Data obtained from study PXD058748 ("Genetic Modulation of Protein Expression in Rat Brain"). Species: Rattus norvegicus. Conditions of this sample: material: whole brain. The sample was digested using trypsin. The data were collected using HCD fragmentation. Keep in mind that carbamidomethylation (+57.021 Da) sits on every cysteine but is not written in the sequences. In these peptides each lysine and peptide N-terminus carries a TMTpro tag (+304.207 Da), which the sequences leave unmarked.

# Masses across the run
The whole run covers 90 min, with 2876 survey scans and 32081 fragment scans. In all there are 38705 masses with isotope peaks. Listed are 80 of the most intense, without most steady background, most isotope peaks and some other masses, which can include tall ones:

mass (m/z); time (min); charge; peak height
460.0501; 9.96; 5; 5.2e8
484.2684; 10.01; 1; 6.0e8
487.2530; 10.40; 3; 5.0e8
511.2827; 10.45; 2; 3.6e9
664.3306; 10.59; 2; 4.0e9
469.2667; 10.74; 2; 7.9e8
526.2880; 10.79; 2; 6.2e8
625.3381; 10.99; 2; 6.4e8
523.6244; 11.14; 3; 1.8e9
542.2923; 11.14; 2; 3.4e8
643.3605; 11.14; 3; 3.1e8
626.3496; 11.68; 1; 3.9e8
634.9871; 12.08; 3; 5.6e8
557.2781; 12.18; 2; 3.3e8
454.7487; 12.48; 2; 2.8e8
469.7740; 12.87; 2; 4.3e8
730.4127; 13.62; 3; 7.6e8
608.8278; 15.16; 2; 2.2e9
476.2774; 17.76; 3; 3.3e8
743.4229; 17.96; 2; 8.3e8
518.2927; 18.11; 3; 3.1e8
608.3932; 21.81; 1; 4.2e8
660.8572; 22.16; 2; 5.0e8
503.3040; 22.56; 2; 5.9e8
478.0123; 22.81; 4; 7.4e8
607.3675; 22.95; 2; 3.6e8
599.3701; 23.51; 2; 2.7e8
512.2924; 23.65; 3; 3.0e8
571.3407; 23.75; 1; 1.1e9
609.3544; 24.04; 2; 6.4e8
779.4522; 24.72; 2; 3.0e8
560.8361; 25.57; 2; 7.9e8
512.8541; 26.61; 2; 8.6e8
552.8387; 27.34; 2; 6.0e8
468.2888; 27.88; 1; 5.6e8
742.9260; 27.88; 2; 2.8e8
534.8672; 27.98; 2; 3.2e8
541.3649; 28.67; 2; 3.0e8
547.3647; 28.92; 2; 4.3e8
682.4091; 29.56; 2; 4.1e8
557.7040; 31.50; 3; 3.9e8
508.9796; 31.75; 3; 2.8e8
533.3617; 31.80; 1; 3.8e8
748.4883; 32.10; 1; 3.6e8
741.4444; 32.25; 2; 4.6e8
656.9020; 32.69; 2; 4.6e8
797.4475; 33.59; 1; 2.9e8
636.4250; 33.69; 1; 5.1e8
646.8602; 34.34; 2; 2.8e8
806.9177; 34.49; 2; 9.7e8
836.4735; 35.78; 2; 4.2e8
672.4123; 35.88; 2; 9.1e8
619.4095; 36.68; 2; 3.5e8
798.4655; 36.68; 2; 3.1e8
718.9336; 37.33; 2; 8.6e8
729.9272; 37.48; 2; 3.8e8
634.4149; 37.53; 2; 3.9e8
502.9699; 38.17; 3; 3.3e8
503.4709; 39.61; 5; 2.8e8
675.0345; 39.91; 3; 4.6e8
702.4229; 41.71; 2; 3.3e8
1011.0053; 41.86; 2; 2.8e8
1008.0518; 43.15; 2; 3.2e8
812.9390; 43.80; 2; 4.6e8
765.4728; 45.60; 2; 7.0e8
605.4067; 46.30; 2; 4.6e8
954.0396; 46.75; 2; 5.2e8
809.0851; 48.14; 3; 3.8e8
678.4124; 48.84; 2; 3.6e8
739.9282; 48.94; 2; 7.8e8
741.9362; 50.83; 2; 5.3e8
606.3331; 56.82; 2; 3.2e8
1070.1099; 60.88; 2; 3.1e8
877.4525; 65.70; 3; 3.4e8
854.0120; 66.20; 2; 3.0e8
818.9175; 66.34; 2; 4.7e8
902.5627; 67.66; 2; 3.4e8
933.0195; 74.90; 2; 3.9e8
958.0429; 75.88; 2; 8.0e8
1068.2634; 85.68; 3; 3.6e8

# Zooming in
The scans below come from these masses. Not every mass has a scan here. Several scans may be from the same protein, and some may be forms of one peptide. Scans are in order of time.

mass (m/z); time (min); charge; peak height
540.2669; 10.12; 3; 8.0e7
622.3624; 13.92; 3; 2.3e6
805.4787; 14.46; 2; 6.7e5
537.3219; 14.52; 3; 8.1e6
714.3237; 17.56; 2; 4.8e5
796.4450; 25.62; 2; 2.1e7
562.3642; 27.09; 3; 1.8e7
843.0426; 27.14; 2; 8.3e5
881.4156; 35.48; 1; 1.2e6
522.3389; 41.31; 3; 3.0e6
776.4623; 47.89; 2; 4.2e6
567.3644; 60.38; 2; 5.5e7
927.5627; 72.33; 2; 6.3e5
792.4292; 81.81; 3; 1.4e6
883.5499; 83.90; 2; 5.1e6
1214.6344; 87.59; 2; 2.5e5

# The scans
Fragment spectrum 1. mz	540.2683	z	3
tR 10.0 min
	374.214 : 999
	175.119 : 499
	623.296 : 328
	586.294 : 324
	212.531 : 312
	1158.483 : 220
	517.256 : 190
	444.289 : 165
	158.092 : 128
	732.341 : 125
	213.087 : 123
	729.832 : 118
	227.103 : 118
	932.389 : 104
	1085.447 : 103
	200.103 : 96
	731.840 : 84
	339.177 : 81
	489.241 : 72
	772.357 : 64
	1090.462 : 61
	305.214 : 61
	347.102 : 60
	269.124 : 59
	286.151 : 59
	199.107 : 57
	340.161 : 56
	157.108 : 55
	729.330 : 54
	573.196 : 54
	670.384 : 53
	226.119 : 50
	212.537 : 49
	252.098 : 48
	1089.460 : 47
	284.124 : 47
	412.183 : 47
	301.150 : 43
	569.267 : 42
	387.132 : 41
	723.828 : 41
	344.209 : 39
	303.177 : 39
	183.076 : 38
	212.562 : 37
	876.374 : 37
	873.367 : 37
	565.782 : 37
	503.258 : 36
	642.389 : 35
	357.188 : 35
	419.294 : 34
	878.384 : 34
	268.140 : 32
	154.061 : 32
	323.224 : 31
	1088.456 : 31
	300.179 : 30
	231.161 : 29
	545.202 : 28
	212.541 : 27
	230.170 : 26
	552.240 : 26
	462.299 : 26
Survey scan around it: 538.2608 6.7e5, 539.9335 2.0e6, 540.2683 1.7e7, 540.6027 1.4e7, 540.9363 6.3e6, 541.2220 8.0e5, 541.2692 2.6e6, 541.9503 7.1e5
Fragment ions: {"175.12": "y1", "303.18": "y2", "374.21": "y3", "489.24": "y4", "586.29": "y5", "772.36": "y7", "932.39": "y8", "1158.48": "y10", "231.16": "b1^2", "344.21": "b3^2", "517.26": "b6^2", "565.78": "b7^2", "623.30": "b8^2", "157.11": "y1-H2O", "158.09": "y1-NH3", "286.15": "y2-NH3", "357.19": "y3-NH3", "569.27": "y5-NH3", "670.38": "b3-NH3", "199.11": "internal PE-CO", "200.10": "internal AQ", "213.09": "internal PD", "227.10": "internal PE", "284.12": "internal GEP", "347.10": "internal ECG", "387.13": "internal PEC", "412.18": "internal PDAQ", "573.20": "internal PECGE", "305.21": "whole tag"}
Likeliest peptide: RPECGEPDAQR
Reliability: almost certain, 99%

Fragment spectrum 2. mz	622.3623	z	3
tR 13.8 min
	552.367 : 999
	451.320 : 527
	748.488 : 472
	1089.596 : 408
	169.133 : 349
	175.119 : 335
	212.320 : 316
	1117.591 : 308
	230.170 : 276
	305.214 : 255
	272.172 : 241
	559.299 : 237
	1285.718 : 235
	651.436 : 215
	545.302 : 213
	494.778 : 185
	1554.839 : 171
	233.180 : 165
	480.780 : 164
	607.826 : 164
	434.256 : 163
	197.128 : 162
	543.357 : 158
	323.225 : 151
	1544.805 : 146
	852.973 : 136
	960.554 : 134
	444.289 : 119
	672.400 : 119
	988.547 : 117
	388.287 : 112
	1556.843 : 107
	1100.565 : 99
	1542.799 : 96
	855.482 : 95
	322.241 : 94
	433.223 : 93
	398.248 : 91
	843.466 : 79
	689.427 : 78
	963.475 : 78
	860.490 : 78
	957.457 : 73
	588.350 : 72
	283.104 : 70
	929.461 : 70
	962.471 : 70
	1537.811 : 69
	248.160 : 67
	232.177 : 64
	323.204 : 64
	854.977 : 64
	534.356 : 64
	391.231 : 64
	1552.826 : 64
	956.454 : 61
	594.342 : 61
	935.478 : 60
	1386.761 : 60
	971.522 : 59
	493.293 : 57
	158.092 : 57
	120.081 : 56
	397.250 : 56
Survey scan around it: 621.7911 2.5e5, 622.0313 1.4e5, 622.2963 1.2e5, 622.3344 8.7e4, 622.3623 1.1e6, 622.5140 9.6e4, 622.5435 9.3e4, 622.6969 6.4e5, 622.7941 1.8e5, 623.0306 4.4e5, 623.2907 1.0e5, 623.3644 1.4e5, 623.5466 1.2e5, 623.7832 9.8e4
Fragment ions: {"451.32": "y1", "552.37": "y2", "651.44": "y3", "748.49": "y4", "689.43": "b3", "860.49": "b5", "988.55": "b6", "494.78": "b6^2", "1117.59": "b7", "559.30": "b7^2", "607.83": "b8^2", "534.36": "y2-H2O", "1386.76": "y10-H2O", "543.36": "b2-NH3", "672.40": "b3-NH3", "843.47": "b5-NH3", "971.52": "b6-NH3", "1100.57": "b7-NH3", "960.55": "a6", "1089.60": "a7", "305.21": "whole tag"}
Likeliest peptide: RVENGQEPVTK
Reliability: almost certain, 99%

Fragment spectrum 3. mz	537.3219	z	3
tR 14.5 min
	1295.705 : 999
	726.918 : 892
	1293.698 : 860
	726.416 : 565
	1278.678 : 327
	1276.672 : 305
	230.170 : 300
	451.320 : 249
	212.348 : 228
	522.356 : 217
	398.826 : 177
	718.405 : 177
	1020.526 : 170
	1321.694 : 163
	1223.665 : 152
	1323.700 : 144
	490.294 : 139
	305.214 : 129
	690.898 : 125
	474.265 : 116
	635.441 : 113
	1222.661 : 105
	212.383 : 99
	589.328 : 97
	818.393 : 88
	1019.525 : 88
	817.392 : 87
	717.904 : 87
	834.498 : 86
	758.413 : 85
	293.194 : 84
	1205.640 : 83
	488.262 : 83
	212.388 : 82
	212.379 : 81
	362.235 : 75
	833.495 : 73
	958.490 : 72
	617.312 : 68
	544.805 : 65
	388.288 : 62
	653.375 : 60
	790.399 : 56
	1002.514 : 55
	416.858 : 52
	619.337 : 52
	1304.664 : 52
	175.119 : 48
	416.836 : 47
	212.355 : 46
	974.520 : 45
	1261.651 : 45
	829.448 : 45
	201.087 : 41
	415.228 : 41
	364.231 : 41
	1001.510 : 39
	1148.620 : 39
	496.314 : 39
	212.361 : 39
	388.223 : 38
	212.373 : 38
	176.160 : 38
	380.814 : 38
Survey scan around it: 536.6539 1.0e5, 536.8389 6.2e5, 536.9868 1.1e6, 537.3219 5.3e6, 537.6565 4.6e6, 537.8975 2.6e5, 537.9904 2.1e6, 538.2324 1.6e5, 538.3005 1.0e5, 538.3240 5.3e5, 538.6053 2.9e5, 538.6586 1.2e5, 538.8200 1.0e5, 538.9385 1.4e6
Fragment ions: {"451.32": "y1", "522.36": "y2", "635.44": "y3", "496.31": "y6^2", "362.24": "b1", "490.29": "b2", "619.34": "b3", "388.22": "b4^2", "488.26": "b6^2", "544.81": "b7^2", "758.41": "b4-NH3", "829.45": "b5-NH3", "415.23": "b5-NH3^2", "958.49": "b6-NH3", "305.21": "whole tag"}
Likeliest peptide: GQERAELAK
Reliability: highly likely, 90%

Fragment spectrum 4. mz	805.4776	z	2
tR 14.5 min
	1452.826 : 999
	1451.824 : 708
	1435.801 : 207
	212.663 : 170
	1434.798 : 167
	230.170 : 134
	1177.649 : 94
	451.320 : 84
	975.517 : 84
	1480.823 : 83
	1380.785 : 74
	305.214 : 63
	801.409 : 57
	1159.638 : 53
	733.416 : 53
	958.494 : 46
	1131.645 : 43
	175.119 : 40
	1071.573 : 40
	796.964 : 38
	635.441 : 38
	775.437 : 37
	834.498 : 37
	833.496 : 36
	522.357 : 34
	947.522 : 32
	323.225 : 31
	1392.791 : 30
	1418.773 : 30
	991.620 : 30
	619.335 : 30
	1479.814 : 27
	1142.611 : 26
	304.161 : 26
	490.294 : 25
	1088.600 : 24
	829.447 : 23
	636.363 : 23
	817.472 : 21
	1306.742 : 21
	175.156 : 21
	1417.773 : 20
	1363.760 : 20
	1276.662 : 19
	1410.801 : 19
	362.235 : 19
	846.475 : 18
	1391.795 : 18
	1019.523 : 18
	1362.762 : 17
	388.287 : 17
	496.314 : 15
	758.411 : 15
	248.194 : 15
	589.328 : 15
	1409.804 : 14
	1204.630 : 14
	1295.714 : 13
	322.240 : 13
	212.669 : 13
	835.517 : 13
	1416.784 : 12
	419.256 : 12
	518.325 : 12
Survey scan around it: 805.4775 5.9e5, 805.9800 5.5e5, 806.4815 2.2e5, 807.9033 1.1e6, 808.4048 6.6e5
The same neutral mass as scan 3, at another charge and at about the same time. Recurring here: that scan's b1, b2, b3, y1, y2, y3 and y6^2.
Fragment ions: {"451.32": "y1", "522.36": "y2", "635.44": "y3", "835.52": "y5", "991.62": "y6", "496.31": "y6^2", "362.24": "b1", "490.29": "b2", "619.34": "b3", "775.44": "b4", "846.48": "b5", "975.52": "b6", "1088.60": "b7", "1159.64": "b8", "758.41": "b4-NH3", "829.45": "b5-NH3", "958.49": "b6-NH3", "1071.57": "b7-NH3", "1142.61": "b8-NH3", "947.52": "a6", "1131.65": "a8", "796.96": "p-NH3^2", "305.21": "whole tag"}
Likeliest peptide: GQERAELAK
Reliability: almost certain, 99%

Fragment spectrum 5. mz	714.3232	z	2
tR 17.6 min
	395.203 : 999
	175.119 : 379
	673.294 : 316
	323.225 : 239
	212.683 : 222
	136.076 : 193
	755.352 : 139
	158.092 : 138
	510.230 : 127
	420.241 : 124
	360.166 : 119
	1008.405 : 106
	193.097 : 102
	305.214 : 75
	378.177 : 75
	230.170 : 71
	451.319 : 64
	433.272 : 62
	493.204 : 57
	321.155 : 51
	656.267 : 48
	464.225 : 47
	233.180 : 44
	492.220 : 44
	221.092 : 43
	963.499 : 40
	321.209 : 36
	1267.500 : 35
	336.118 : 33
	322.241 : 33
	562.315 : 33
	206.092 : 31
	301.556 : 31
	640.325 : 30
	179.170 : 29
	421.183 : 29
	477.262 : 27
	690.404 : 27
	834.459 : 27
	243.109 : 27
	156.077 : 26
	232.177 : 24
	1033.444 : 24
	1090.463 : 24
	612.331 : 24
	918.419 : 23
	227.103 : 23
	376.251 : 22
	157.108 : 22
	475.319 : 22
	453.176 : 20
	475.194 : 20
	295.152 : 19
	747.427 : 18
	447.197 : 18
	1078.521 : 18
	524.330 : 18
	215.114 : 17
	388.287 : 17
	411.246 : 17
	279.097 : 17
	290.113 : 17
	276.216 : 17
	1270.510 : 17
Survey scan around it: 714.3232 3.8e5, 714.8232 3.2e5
Fragment ions: {"175.12": "y1", "395.20": "y3", "510.23": "y4", "673.29": "y5", "1008.41": "y8", "420.24": "b1", "477.26": "b2", "640.33": "b3", "755.35": "b4", "918.42": "b5", "1033.44": "b6", "1090.46": "b7", "157.11": "y1-H2O", "158.09": "y1-NH3", "321.16": "y2-NH3", "378.18": "y3-NH3", "492.22": "y4-H2O", "493.20": "y4-NH3", "656.27": "y5-NH3", "612.33": "a3", "193.10": "internal GY-CO", "221.09": "internal GY", "279.10": "internal YD", "336.12": "internal GYD", "136.08": "immonium Y", "305.21": "whole tag"}
Likeliest peptide: DGYDYDGYR
Reliability: almost certain, 99%

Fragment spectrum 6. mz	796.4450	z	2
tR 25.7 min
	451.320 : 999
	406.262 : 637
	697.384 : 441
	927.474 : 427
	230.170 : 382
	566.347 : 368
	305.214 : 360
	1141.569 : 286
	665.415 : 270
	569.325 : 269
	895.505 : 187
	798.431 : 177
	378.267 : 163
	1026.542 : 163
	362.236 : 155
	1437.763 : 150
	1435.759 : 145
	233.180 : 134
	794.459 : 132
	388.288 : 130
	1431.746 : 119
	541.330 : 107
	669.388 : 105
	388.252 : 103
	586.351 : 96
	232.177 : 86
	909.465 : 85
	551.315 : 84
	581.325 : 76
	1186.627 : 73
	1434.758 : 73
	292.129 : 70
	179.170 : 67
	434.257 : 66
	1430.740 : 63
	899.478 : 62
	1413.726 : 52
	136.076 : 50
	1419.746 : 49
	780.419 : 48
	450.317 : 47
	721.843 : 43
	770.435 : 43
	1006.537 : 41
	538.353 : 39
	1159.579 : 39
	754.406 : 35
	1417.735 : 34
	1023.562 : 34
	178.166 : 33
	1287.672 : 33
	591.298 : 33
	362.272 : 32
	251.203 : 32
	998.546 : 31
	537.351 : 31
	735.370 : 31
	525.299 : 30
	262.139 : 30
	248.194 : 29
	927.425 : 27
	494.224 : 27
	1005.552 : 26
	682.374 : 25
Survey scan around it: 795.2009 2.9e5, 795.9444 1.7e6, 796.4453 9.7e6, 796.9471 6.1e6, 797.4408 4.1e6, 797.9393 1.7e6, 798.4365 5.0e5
Fragment ions: {"451.32": "y1", "566.35": "y2", "665.42": "y3", "794.46": "y4", "895.51": "y5", "1023.56": "y6", "1186.63": "y7", "406.26": "b1", "569.33": "b2", "697.38": "b3", "798.43": "b4", "927.47": "b5", "1026.54": "b6", "1141.57": "b7", "1005.55": "y6-H2O", "1006.54": "y6-NH3", "551.32": "b2-H2O", "780.42": "b4-H2O", "909.47": "b5-H2O", "378.27": "a1", "541.33": "a2", "669.39": "a3", "770.44": "a4", "899.48": "a5", "998.55": "a6", "292.13": "internal YQ", "136.08": "immonium Y", "305.21": "whole tag"}
Likeliest peptide: TYQTEVDK
Reliability: almost certain, 99%

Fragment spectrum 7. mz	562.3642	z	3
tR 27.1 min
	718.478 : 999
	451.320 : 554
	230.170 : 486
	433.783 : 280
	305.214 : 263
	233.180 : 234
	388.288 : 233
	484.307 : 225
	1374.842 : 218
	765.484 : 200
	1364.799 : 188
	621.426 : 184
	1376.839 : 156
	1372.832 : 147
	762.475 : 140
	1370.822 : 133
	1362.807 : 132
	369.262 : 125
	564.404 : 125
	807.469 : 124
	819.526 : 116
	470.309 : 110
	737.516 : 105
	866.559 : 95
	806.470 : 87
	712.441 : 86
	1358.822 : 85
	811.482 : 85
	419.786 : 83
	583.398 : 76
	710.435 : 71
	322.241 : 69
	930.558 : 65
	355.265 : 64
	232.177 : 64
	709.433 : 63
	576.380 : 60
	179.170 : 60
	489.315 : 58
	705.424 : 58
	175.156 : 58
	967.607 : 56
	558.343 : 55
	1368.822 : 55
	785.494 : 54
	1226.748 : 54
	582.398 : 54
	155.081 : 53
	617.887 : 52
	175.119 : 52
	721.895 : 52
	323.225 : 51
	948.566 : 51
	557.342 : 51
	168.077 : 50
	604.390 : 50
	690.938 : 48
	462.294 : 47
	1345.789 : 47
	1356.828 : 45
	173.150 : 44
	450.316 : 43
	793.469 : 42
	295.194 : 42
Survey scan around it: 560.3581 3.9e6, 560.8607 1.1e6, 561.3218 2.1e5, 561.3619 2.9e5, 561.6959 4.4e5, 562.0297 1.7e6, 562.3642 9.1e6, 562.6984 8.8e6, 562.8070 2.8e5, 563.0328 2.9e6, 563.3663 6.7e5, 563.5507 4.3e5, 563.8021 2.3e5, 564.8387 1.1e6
Fragment ions: {"451.32": "y1", "564.40": "y2", "621.43": "y3", "718.48": "y4", "819.53": "y5", "948.57": "y6", "737.52": "b1", "369.26": "b1^2", "866.56": "b2", "433.78": "b2^2", "967.61": "b3", "484.31": "b3^2", "617.89": "b6^2", "930.56": "y6-H2O", "305.21": "whole tag"}
Likeliest peptide: KETPGLK
Reliability: almost certain, 98%

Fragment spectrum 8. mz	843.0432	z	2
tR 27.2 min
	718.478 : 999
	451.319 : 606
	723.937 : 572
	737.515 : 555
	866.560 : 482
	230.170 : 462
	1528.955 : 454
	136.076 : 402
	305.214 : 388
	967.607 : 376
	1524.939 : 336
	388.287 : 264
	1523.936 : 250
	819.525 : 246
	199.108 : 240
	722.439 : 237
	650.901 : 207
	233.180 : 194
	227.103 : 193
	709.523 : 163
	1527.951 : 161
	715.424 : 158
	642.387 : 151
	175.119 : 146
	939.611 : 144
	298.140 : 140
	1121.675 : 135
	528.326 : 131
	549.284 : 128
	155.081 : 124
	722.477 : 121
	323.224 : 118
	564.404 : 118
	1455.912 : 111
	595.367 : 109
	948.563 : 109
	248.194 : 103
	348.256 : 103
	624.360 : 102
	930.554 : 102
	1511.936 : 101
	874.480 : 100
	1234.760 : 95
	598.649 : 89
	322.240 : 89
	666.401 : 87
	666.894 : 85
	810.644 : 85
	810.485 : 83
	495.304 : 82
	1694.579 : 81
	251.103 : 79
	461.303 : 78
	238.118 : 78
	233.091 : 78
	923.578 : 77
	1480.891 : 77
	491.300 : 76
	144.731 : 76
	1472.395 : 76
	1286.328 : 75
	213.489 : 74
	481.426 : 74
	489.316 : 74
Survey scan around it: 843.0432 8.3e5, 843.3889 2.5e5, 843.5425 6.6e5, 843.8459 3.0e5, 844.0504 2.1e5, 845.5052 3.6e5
Same neutral mass as scan 7, at another charge and at about the same time. The peaks in common include scan 7's b1, b2, b3, y1, y2, y4, y5 and y6.
Fragment ions: {"451.32": "y1", "564.40": "y2", "718.48": "y4", "819.53": "y5", "948.56": "y6", "737.52": "b1", "866.56": "b2", "967.61": "b3", "1121.68": "b5", "1234.76": "b6", "930.55": "y6-H2O", "709.52": "a1", "939.61": "a3", "305.21": "whole tag"}
Likeliest peptide: KETPGLK
Reliability: highly likely, 90%

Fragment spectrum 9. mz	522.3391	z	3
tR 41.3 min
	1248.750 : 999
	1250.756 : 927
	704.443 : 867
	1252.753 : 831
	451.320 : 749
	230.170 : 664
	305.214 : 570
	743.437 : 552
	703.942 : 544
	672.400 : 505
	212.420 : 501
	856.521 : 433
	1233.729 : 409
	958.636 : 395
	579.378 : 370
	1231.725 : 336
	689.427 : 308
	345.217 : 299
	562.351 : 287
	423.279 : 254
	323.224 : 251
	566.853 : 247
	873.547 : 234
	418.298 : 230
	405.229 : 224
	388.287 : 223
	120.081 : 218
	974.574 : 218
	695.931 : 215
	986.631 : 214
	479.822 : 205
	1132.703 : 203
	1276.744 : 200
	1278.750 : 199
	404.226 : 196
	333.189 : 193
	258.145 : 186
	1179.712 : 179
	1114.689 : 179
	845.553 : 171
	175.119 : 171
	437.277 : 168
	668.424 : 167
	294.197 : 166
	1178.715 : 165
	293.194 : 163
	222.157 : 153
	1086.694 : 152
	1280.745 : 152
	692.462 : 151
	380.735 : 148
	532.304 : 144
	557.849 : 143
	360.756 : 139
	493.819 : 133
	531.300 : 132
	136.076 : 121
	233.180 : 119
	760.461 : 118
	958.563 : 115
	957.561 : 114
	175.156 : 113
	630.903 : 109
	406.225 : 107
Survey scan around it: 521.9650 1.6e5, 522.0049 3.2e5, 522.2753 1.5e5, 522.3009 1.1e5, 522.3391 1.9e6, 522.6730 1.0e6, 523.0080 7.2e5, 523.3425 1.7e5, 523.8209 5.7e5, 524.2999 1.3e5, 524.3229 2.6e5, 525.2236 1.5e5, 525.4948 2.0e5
Fragment ions: {"451.32": "y1", "579.38": "y2", "692.46": "y3", "418.30": "b1", "689.43": "b3", "345.22": "b3^2", "760.46": "b4", "380.74": "b4^2", "873.55": "b5", "437.28": "b5^2", "986.63": "b6", "493.82": "b6^2", "1114.69": "b7", "557.85": "b7^2", "562.35": "y2-NH3", "672.40": "b3-NH3", "743.44": "b4-NH3", "856.52": "b5-NH3", "845.55": "a5", "958.64": "a6", "1086.69": "a7", "305.21": "whole tag"}
Likeliest peptide: IRDALIQK
Reliability: almost certain, 99%

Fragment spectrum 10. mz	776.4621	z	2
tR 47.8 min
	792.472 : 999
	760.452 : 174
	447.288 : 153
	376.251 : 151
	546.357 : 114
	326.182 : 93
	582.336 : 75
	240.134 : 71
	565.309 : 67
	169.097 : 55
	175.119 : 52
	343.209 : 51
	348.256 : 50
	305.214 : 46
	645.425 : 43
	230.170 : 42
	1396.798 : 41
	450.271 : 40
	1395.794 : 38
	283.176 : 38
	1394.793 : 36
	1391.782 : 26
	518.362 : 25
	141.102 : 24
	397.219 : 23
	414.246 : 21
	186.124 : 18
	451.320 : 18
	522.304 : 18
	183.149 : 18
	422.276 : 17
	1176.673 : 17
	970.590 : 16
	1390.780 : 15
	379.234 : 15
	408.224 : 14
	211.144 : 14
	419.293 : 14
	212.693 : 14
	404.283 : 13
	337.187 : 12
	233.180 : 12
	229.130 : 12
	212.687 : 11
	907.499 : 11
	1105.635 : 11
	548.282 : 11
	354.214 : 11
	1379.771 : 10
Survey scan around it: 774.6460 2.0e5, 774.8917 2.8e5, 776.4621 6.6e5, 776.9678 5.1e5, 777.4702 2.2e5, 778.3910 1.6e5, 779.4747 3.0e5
Fragment ions: {"175.12": "y1", "343.21": "y3", "414.25": "y4", "582.34": "y6", "792.47": "y8", "907.50": "y9", "1105.64": "y11", "1176.67": "y12", "376.25": "b1", "447.29": "b2", "546.36": "b3", "645.43": "b4", "760.45": "b5", "970.59": "b7", "229.13": "y2-NH3", "326.18": "y3-NH3", "397.22": "y4-NH3", "565.31": "y6-NH3", "348.26": "a1", "419.29": "a2", "518.36": "a3", "141.10": "internal PA-CO", "169.10": "internal PA", "183.15": "internal PI-CO", "211.14": "internal PI", "240.13": "internal PAA", "337.19": "internal PAAP", "379.23": "internal PIPA", "408.22": "internal PAAPA", "450.27": "internal PIPAA", "305.21": "whole tag"}
Likeliest peptide: AAVVDPIPAAPAR
Reliability: almost certain, 99%

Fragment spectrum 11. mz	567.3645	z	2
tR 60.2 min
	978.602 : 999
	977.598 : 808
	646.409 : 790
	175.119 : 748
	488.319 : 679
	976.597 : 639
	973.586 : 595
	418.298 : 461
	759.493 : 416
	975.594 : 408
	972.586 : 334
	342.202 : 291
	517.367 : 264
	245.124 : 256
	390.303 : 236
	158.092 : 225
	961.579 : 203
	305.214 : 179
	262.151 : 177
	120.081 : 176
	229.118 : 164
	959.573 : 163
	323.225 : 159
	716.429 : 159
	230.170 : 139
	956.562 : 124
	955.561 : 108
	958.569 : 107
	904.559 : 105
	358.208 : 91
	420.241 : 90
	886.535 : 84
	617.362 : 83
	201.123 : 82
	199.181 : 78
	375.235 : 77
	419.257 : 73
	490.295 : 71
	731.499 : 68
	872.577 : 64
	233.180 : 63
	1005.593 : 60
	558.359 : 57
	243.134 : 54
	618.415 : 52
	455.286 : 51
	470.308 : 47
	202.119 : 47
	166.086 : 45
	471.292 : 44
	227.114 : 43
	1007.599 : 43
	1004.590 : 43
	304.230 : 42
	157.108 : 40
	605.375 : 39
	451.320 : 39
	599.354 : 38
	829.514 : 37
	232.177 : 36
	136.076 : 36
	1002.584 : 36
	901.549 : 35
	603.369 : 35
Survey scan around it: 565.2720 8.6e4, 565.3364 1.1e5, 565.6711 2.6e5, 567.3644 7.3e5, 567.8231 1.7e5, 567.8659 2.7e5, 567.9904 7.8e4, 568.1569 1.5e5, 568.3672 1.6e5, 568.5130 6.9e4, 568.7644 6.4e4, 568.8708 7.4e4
Fragment ions: {"175.12": "y1", "262.15": "y2", "375.24": "y3", "488.32": "y4", "617.36": "y5", "716.43": "y6", "418.30": "b1", "517.37": "b2", "646.41": "b3", "759.49": "b4", "872.58": "b5", "157.11": "y1-H2O", "158.09": "y1-NH3", "245.12": "y2-NH3", "358.21": "y3-NH3", "470.31": "y4-H2O", "471.29": "y4-NH3", "599.35": "y5-H2O", "390.30": "a1", "618.42": "a3", "731.50": "a4", "558.36": "p-H2O^2", "201.12": "internal IS", "229.12": "internal VE", "243.13": "internal EL", "342.20": "internal VEL", "455.29": "internal VELI", "305.21": "whole tag"}
Likeliest peptide: IVELISR
Reliability: more likely than not, 75%
Alternatives: LVELLSR (less likely, 15%)

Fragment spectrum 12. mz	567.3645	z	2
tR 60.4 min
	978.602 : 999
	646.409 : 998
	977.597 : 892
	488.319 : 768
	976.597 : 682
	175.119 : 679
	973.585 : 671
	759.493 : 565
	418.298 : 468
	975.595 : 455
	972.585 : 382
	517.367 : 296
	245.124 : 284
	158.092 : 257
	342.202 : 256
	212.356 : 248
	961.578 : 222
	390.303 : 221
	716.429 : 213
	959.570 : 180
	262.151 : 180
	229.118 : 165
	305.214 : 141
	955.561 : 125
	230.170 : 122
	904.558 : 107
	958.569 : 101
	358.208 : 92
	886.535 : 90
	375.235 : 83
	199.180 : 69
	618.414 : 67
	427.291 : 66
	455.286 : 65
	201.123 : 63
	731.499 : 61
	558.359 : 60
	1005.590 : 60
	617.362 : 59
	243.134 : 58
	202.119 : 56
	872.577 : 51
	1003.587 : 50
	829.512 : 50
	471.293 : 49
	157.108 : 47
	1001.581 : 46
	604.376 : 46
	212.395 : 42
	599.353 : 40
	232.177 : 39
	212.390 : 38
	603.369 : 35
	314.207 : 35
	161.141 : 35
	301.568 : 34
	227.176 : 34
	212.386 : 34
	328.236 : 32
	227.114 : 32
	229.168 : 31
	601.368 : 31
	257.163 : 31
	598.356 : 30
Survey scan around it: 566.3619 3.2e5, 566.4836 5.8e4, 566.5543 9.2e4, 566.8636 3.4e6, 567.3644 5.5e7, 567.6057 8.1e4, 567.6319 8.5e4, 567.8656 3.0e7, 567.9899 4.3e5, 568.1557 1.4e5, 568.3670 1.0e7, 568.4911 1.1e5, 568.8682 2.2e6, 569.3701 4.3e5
Fragment ions: {"175.12": "y1", "262.15": "y2", "375.24": "y3", "488.32": "y4", "617.36": "y5", "716.43": "y6", "418.30": "b1", "517.37": "b2", "646.41": "b3", "759.49": "b4", "872.58": "b5", "157.11": "y1-H2O", "158.09": "y1-NH3", "245.12": "y2-NH3", "358.21": "y3-NH3", "471.29": "y4-NH3", "599.35": "y5-H2O", "390.30": "a1", "618.41": "a3", "731.50": "a4", "558.36": "p-H2O^2", "199.18": "internal LI-CO", "201.12": "internal IS", "227.18": "internal LI", "229.12": "internal VE", "243.13": "internal EL", "314.21": "internal LIS", "342.20": "internal VEL", "455.29": "internal VELI", "305.21": "whole tag"}
Likeliest peptide: IVELISR
Reliability: more likely than not, 75%
Alternatives: LVELLSR (less likely, 15%)

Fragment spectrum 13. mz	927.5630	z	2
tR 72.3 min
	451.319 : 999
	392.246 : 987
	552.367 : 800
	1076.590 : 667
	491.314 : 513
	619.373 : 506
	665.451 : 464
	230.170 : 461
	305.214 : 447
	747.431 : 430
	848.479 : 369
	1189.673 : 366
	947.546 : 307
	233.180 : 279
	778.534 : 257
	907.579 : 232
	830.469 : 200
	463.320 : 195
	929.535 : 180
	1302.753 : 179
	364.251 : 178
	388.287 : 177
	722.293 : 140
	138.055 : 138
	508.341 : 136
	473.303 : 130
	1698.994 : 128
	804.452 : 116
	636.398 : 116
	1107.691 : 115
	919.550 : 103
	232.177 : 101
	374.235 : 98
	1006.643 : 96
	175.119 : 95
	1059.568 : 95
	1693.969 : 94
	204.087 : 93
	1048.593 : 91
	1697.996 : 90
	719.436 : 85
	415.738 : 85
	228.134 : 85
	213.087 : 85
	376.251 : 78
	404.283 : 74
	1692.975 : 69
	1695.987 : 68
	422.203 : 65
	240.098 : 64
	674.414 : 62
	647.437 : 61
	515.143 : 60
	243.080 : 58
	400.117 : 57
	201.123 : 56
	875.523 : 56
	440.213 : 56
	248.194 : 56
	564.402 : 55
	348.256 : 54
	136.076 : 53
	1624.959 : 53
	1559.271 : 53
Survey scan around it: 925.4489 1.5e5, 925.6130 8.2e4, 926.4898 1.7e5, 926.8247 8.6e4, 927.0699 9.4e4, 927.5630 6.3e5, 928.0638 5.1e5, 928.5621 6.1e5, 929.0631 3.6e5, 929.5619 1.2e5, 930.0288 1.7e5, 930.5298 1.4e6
Fragment ions: {"451.32": "y1", "552.37": "y2", "665.45": "y3", "778.53": "y4", "907.58": "y5", "1006.64": "y6", "1107.69": "y7", "392.25": "b1", "491.31": "b2", "619.37": "b3", "747.43": "b4", "848.48": "b5", "947.55": "b6", "1076.59": "b7", "1189.67": "b8", "1302.75": "b9", "647.44": "y3-H2O", "473.30": "b2-H2O", "830.47": "b5-H2O", "929.54": "b6-H2O", "1059.57": "b7-NH3", "364.25": "a1", "463.32": "a2", "719.44": "a4", "919.55": "a6", "1048.59": "a7", "201.12": "internal TV", "228.13": "internal VQ", "305.21": "whole tag"}
Likeliest peptide: SVQQTVELLTK
Reliability: almost certain, 99%

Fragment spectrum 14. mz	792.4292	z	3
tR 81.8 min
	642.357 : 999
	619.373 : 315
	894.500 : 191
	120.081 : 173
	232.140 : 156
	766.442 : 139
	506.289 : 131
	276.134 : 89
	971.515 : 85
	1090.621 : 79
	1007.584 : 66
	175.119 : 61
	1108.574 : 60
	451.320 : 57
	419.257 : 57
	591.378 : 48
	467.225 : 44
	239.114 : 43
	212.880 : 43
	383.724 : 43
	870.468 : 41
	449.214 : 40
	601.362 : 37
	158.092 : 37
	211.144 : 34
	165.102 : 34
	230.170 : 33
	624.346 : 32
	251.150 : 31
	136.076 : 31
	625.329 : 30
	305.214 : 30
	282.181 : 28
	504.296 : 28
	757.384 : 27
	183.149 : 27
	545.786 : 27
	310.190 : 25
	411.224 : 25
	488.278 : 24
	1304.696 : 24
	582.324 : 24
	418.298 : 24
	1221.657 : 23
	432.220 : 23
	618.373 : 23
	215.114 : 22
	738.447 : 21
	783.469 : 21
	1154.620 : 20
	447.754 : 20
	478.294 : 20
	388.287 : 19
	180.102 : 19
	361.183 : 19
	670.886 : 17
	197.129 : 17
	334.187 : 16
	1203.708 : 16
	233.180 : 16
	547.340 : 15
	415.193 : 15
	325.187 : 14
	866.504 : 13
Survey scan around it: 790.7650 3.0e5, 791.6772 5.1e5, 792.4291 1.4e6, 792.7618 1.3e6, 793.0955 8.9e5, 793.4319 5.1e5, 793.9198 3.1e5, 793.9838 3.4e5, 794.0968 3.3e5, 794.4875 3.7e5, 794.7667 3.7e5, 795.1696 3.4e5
Fragment ions: {"175.12": "y1", "232.14": "y2", "361.18": "y3", "432.22": "y4", "642.36": "y6", "757.38": "y7", "870.47": "y8", "971.52": "y9", "1108.57": "y10", "1221.66": "y11", "419.26": "b1", "506.29": "b2", "619.37": "b3", "766.44": "b4", "894.50": "b5", "1007.58": "b6", "1154.62": "b7", "158.09": "y1-NH3", "215.11": "y2-NH3", "415.19": "y4-NH3", "624.35": "y6-H2O", "625.33": "y6-NH3", "545.79": "y10-H2O^2", "1304.70": "y12-CH4SO", "488.28": "b2-H2O", "601.36": "b3-H2O", "1090.62": "b7-CH4SO", "1203.71": "b8-CH4SO", "478.29": "a2", "591.38": "a3", "738.45": "a4", "866.50": "a5", "183.15": "internal PL-CO", "211.14": "internal PL", "239.11": "internal HT", "251.15": "internal IH", "276.13": "internal FQ", "282.18": "internal PLA", "411.22": "internal PLAE", "467.23": "internal HTLD", "120.08": "immonium F", "305.21": "whole tag"}
Likeliest peptide: NSIFQLM[+15.9949]IHTLDPLAEGR
Reliability: almost certain, 99%

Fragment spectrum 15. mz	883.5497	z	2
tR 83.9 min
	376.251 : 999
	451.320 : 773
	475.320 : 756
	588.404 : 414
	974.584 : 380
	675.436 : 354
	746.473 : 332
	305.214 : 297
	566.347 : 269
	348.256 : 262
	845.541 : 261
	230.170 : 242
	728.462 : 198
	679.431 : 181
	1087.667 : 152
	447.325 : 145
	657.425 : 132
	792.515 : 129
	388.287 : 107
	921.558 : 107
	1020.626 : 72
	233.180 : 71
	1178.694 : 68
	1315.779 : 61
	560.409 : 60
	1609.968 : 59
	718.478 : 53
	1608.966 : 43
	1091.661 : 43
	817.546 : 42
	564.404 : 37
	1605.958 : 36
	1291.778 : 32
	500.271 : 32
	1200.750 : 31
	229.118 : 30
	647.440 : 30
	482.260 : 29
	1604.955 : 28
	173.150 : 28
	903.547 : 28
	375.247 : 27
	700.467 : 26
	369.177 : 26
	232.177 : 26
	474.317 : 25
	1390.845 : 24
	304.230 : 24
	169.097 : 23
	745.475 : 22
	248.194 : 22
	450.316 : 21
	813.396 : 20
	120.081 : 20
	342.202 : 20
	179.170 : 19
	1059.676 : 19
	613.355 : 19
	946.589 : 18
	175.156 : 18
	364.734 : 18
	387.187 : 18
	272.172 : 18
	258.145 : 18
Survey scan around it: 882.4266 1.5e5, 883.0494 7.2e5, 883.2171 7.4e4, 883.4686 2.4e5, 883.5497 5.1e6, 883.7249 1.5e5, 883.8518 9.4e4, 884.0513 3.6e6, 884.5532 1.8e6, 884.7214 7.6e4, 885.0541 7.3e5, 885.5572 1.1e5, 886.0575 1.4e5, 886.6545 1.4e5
Fragment ions: {"451.32": "y1", "566.35": "y2", "679.43": "y3", "792.52": "y4", "921.56": "y5", "1020.63": "y6", "1091.66": "y7", "1178.69": "y8", "1291.78": "y9", "1390.85": "y10", "376.25": "b1", "475.32": "b2", "588.40": "b3", "675.44": "b4", "746.47": "b5", "845.54": "b6", "974.58": "b7", "1087.67": "b8", "1200.75": "b9", "1315.78": "b10", "903.55": "y5-H2O", "657.43": "b4-H2O", "728.46": "b5-H2O", "348.26": "a1", "447.33": "a2", "560.41": "a3", "647.44": "a4", "718.48": "a5", "817.55": "a6", "946.59": "a7", "1059.68": "a8", "229.12": "internal VE", "258.15": "internal SAV", "342.20": "internal VEL", "387.19": "internal SAVE", "305.21": "whole tag"}
Likeliest peptide: AVLSAVELLDK
Reliability: almost certain, 99%

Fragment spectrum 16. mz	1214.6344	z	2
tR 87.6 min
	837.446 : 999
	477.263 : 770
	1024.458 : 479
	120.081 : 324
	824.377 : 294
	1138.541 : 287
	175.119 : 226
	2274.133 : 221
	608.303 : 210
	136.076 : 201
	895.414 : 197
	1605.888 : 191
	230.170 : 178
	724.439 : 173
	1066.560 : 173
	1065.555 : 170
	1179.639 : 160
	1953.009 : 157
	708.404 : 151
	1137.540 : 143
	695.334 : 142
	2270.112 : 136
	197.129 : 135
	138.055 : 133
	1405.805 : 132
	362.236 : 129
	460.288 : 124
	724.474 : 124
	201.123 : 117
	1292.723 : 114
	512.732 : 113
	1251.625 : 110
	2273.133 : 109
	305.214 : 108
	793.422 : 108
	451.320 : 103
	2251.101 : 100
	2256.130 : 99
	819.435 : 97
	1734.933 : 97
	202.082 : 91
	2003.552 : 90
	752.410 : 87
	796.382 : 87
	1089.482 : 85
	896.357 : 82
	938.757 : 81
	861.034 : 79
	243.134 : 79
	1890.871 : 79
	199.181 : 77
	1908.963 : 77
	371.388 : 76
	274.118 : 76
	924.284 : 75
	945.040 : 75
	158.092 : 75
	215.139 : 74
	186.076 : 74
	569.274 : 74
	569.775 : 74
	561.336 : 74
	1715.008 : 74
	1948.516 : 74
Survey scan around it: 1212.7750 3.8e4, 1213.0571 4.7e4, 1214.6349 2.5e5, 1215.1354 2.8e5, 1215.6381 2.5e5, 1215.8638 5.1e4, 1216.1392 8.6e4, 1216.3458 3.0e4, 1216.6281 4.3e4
Fragment ions: {"175.12": "y1", "460.29": "y4", "561.34": "y5", "708.40": "y6", "837.45": "y7", "1065.56": "y9", "362.24": "b1", "477.26": "b2", "608.30": "b3", "695.33": "b4", "824.38": "b5", "895.41": "b6", "1024.46": "b7", "1137.54": "b8", "158.09": "y1-NH3", "819.44": "y7-H2O", "796.38": "a5", "197.13": "internal TL-H2O", "215.14": "internal TL", "243.13": "internal EL", "120.08": "immonium F", "305.21": "whole tag", "1066.56": "y9+i"}
Likeliest peptide: GDMSEAELLILDEFTTLAR
Reliability: almost certain, 99%

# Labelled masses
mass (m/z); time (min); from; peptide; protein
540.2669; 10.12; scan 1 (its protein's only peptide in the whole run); RPECGEPDAQR; Nup85 (rests on one peptide)
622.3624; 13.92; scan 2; RVENGQEPVTK; Adar
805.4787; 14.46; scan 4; GQERAELAK; Impact
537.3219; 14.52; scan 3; GQERAELAK; Impact
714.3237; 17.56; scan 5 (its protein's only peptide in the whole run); DGYDYDGYR; Srsf1 (rests on one peptide)
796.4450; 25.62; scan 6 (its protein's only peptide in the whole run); TYQTEVDK; Clip2 (rests on one peptide)
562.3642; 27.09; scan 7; KETPGLK; Acsl6
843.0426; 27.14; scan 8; KETPGLK; Acsl6
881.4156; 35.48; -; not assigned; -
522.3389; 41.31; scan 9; IRDALIQK; Impact
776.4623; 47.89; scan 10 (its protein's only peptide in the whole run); AAVVDPIPAAPAR; Atat1 (rests on one peptide)
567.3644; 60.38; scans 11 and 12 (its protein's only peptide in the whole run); IVELISR (I or L uncertain); Tom1l2 (rests on one peptide)
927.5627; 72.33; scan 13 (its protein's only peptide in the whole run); SVQQTVELLTK; Med20 (rests on one peptide)
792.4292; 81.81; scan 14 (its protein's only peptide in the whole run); NSIFQLM[+15.9949]IHTLDPLAEGR; Slc24a2 (rests on one peptide)
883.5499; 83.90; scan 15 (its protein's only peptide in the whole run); AVLSAVELLDK; Itih4 (rests on one peptide)
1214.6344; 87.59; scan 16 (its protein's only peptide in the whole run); GDMSEAELLILDEFTTLAR; Ryr2 (rests on one peptide)

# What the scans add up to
- Scans 3, 4 and 9: 2 peptides of Protein IMPACT (Impact, Q5GFD9). These scans cover residues 79-87 and 109-116 of its 317 residues.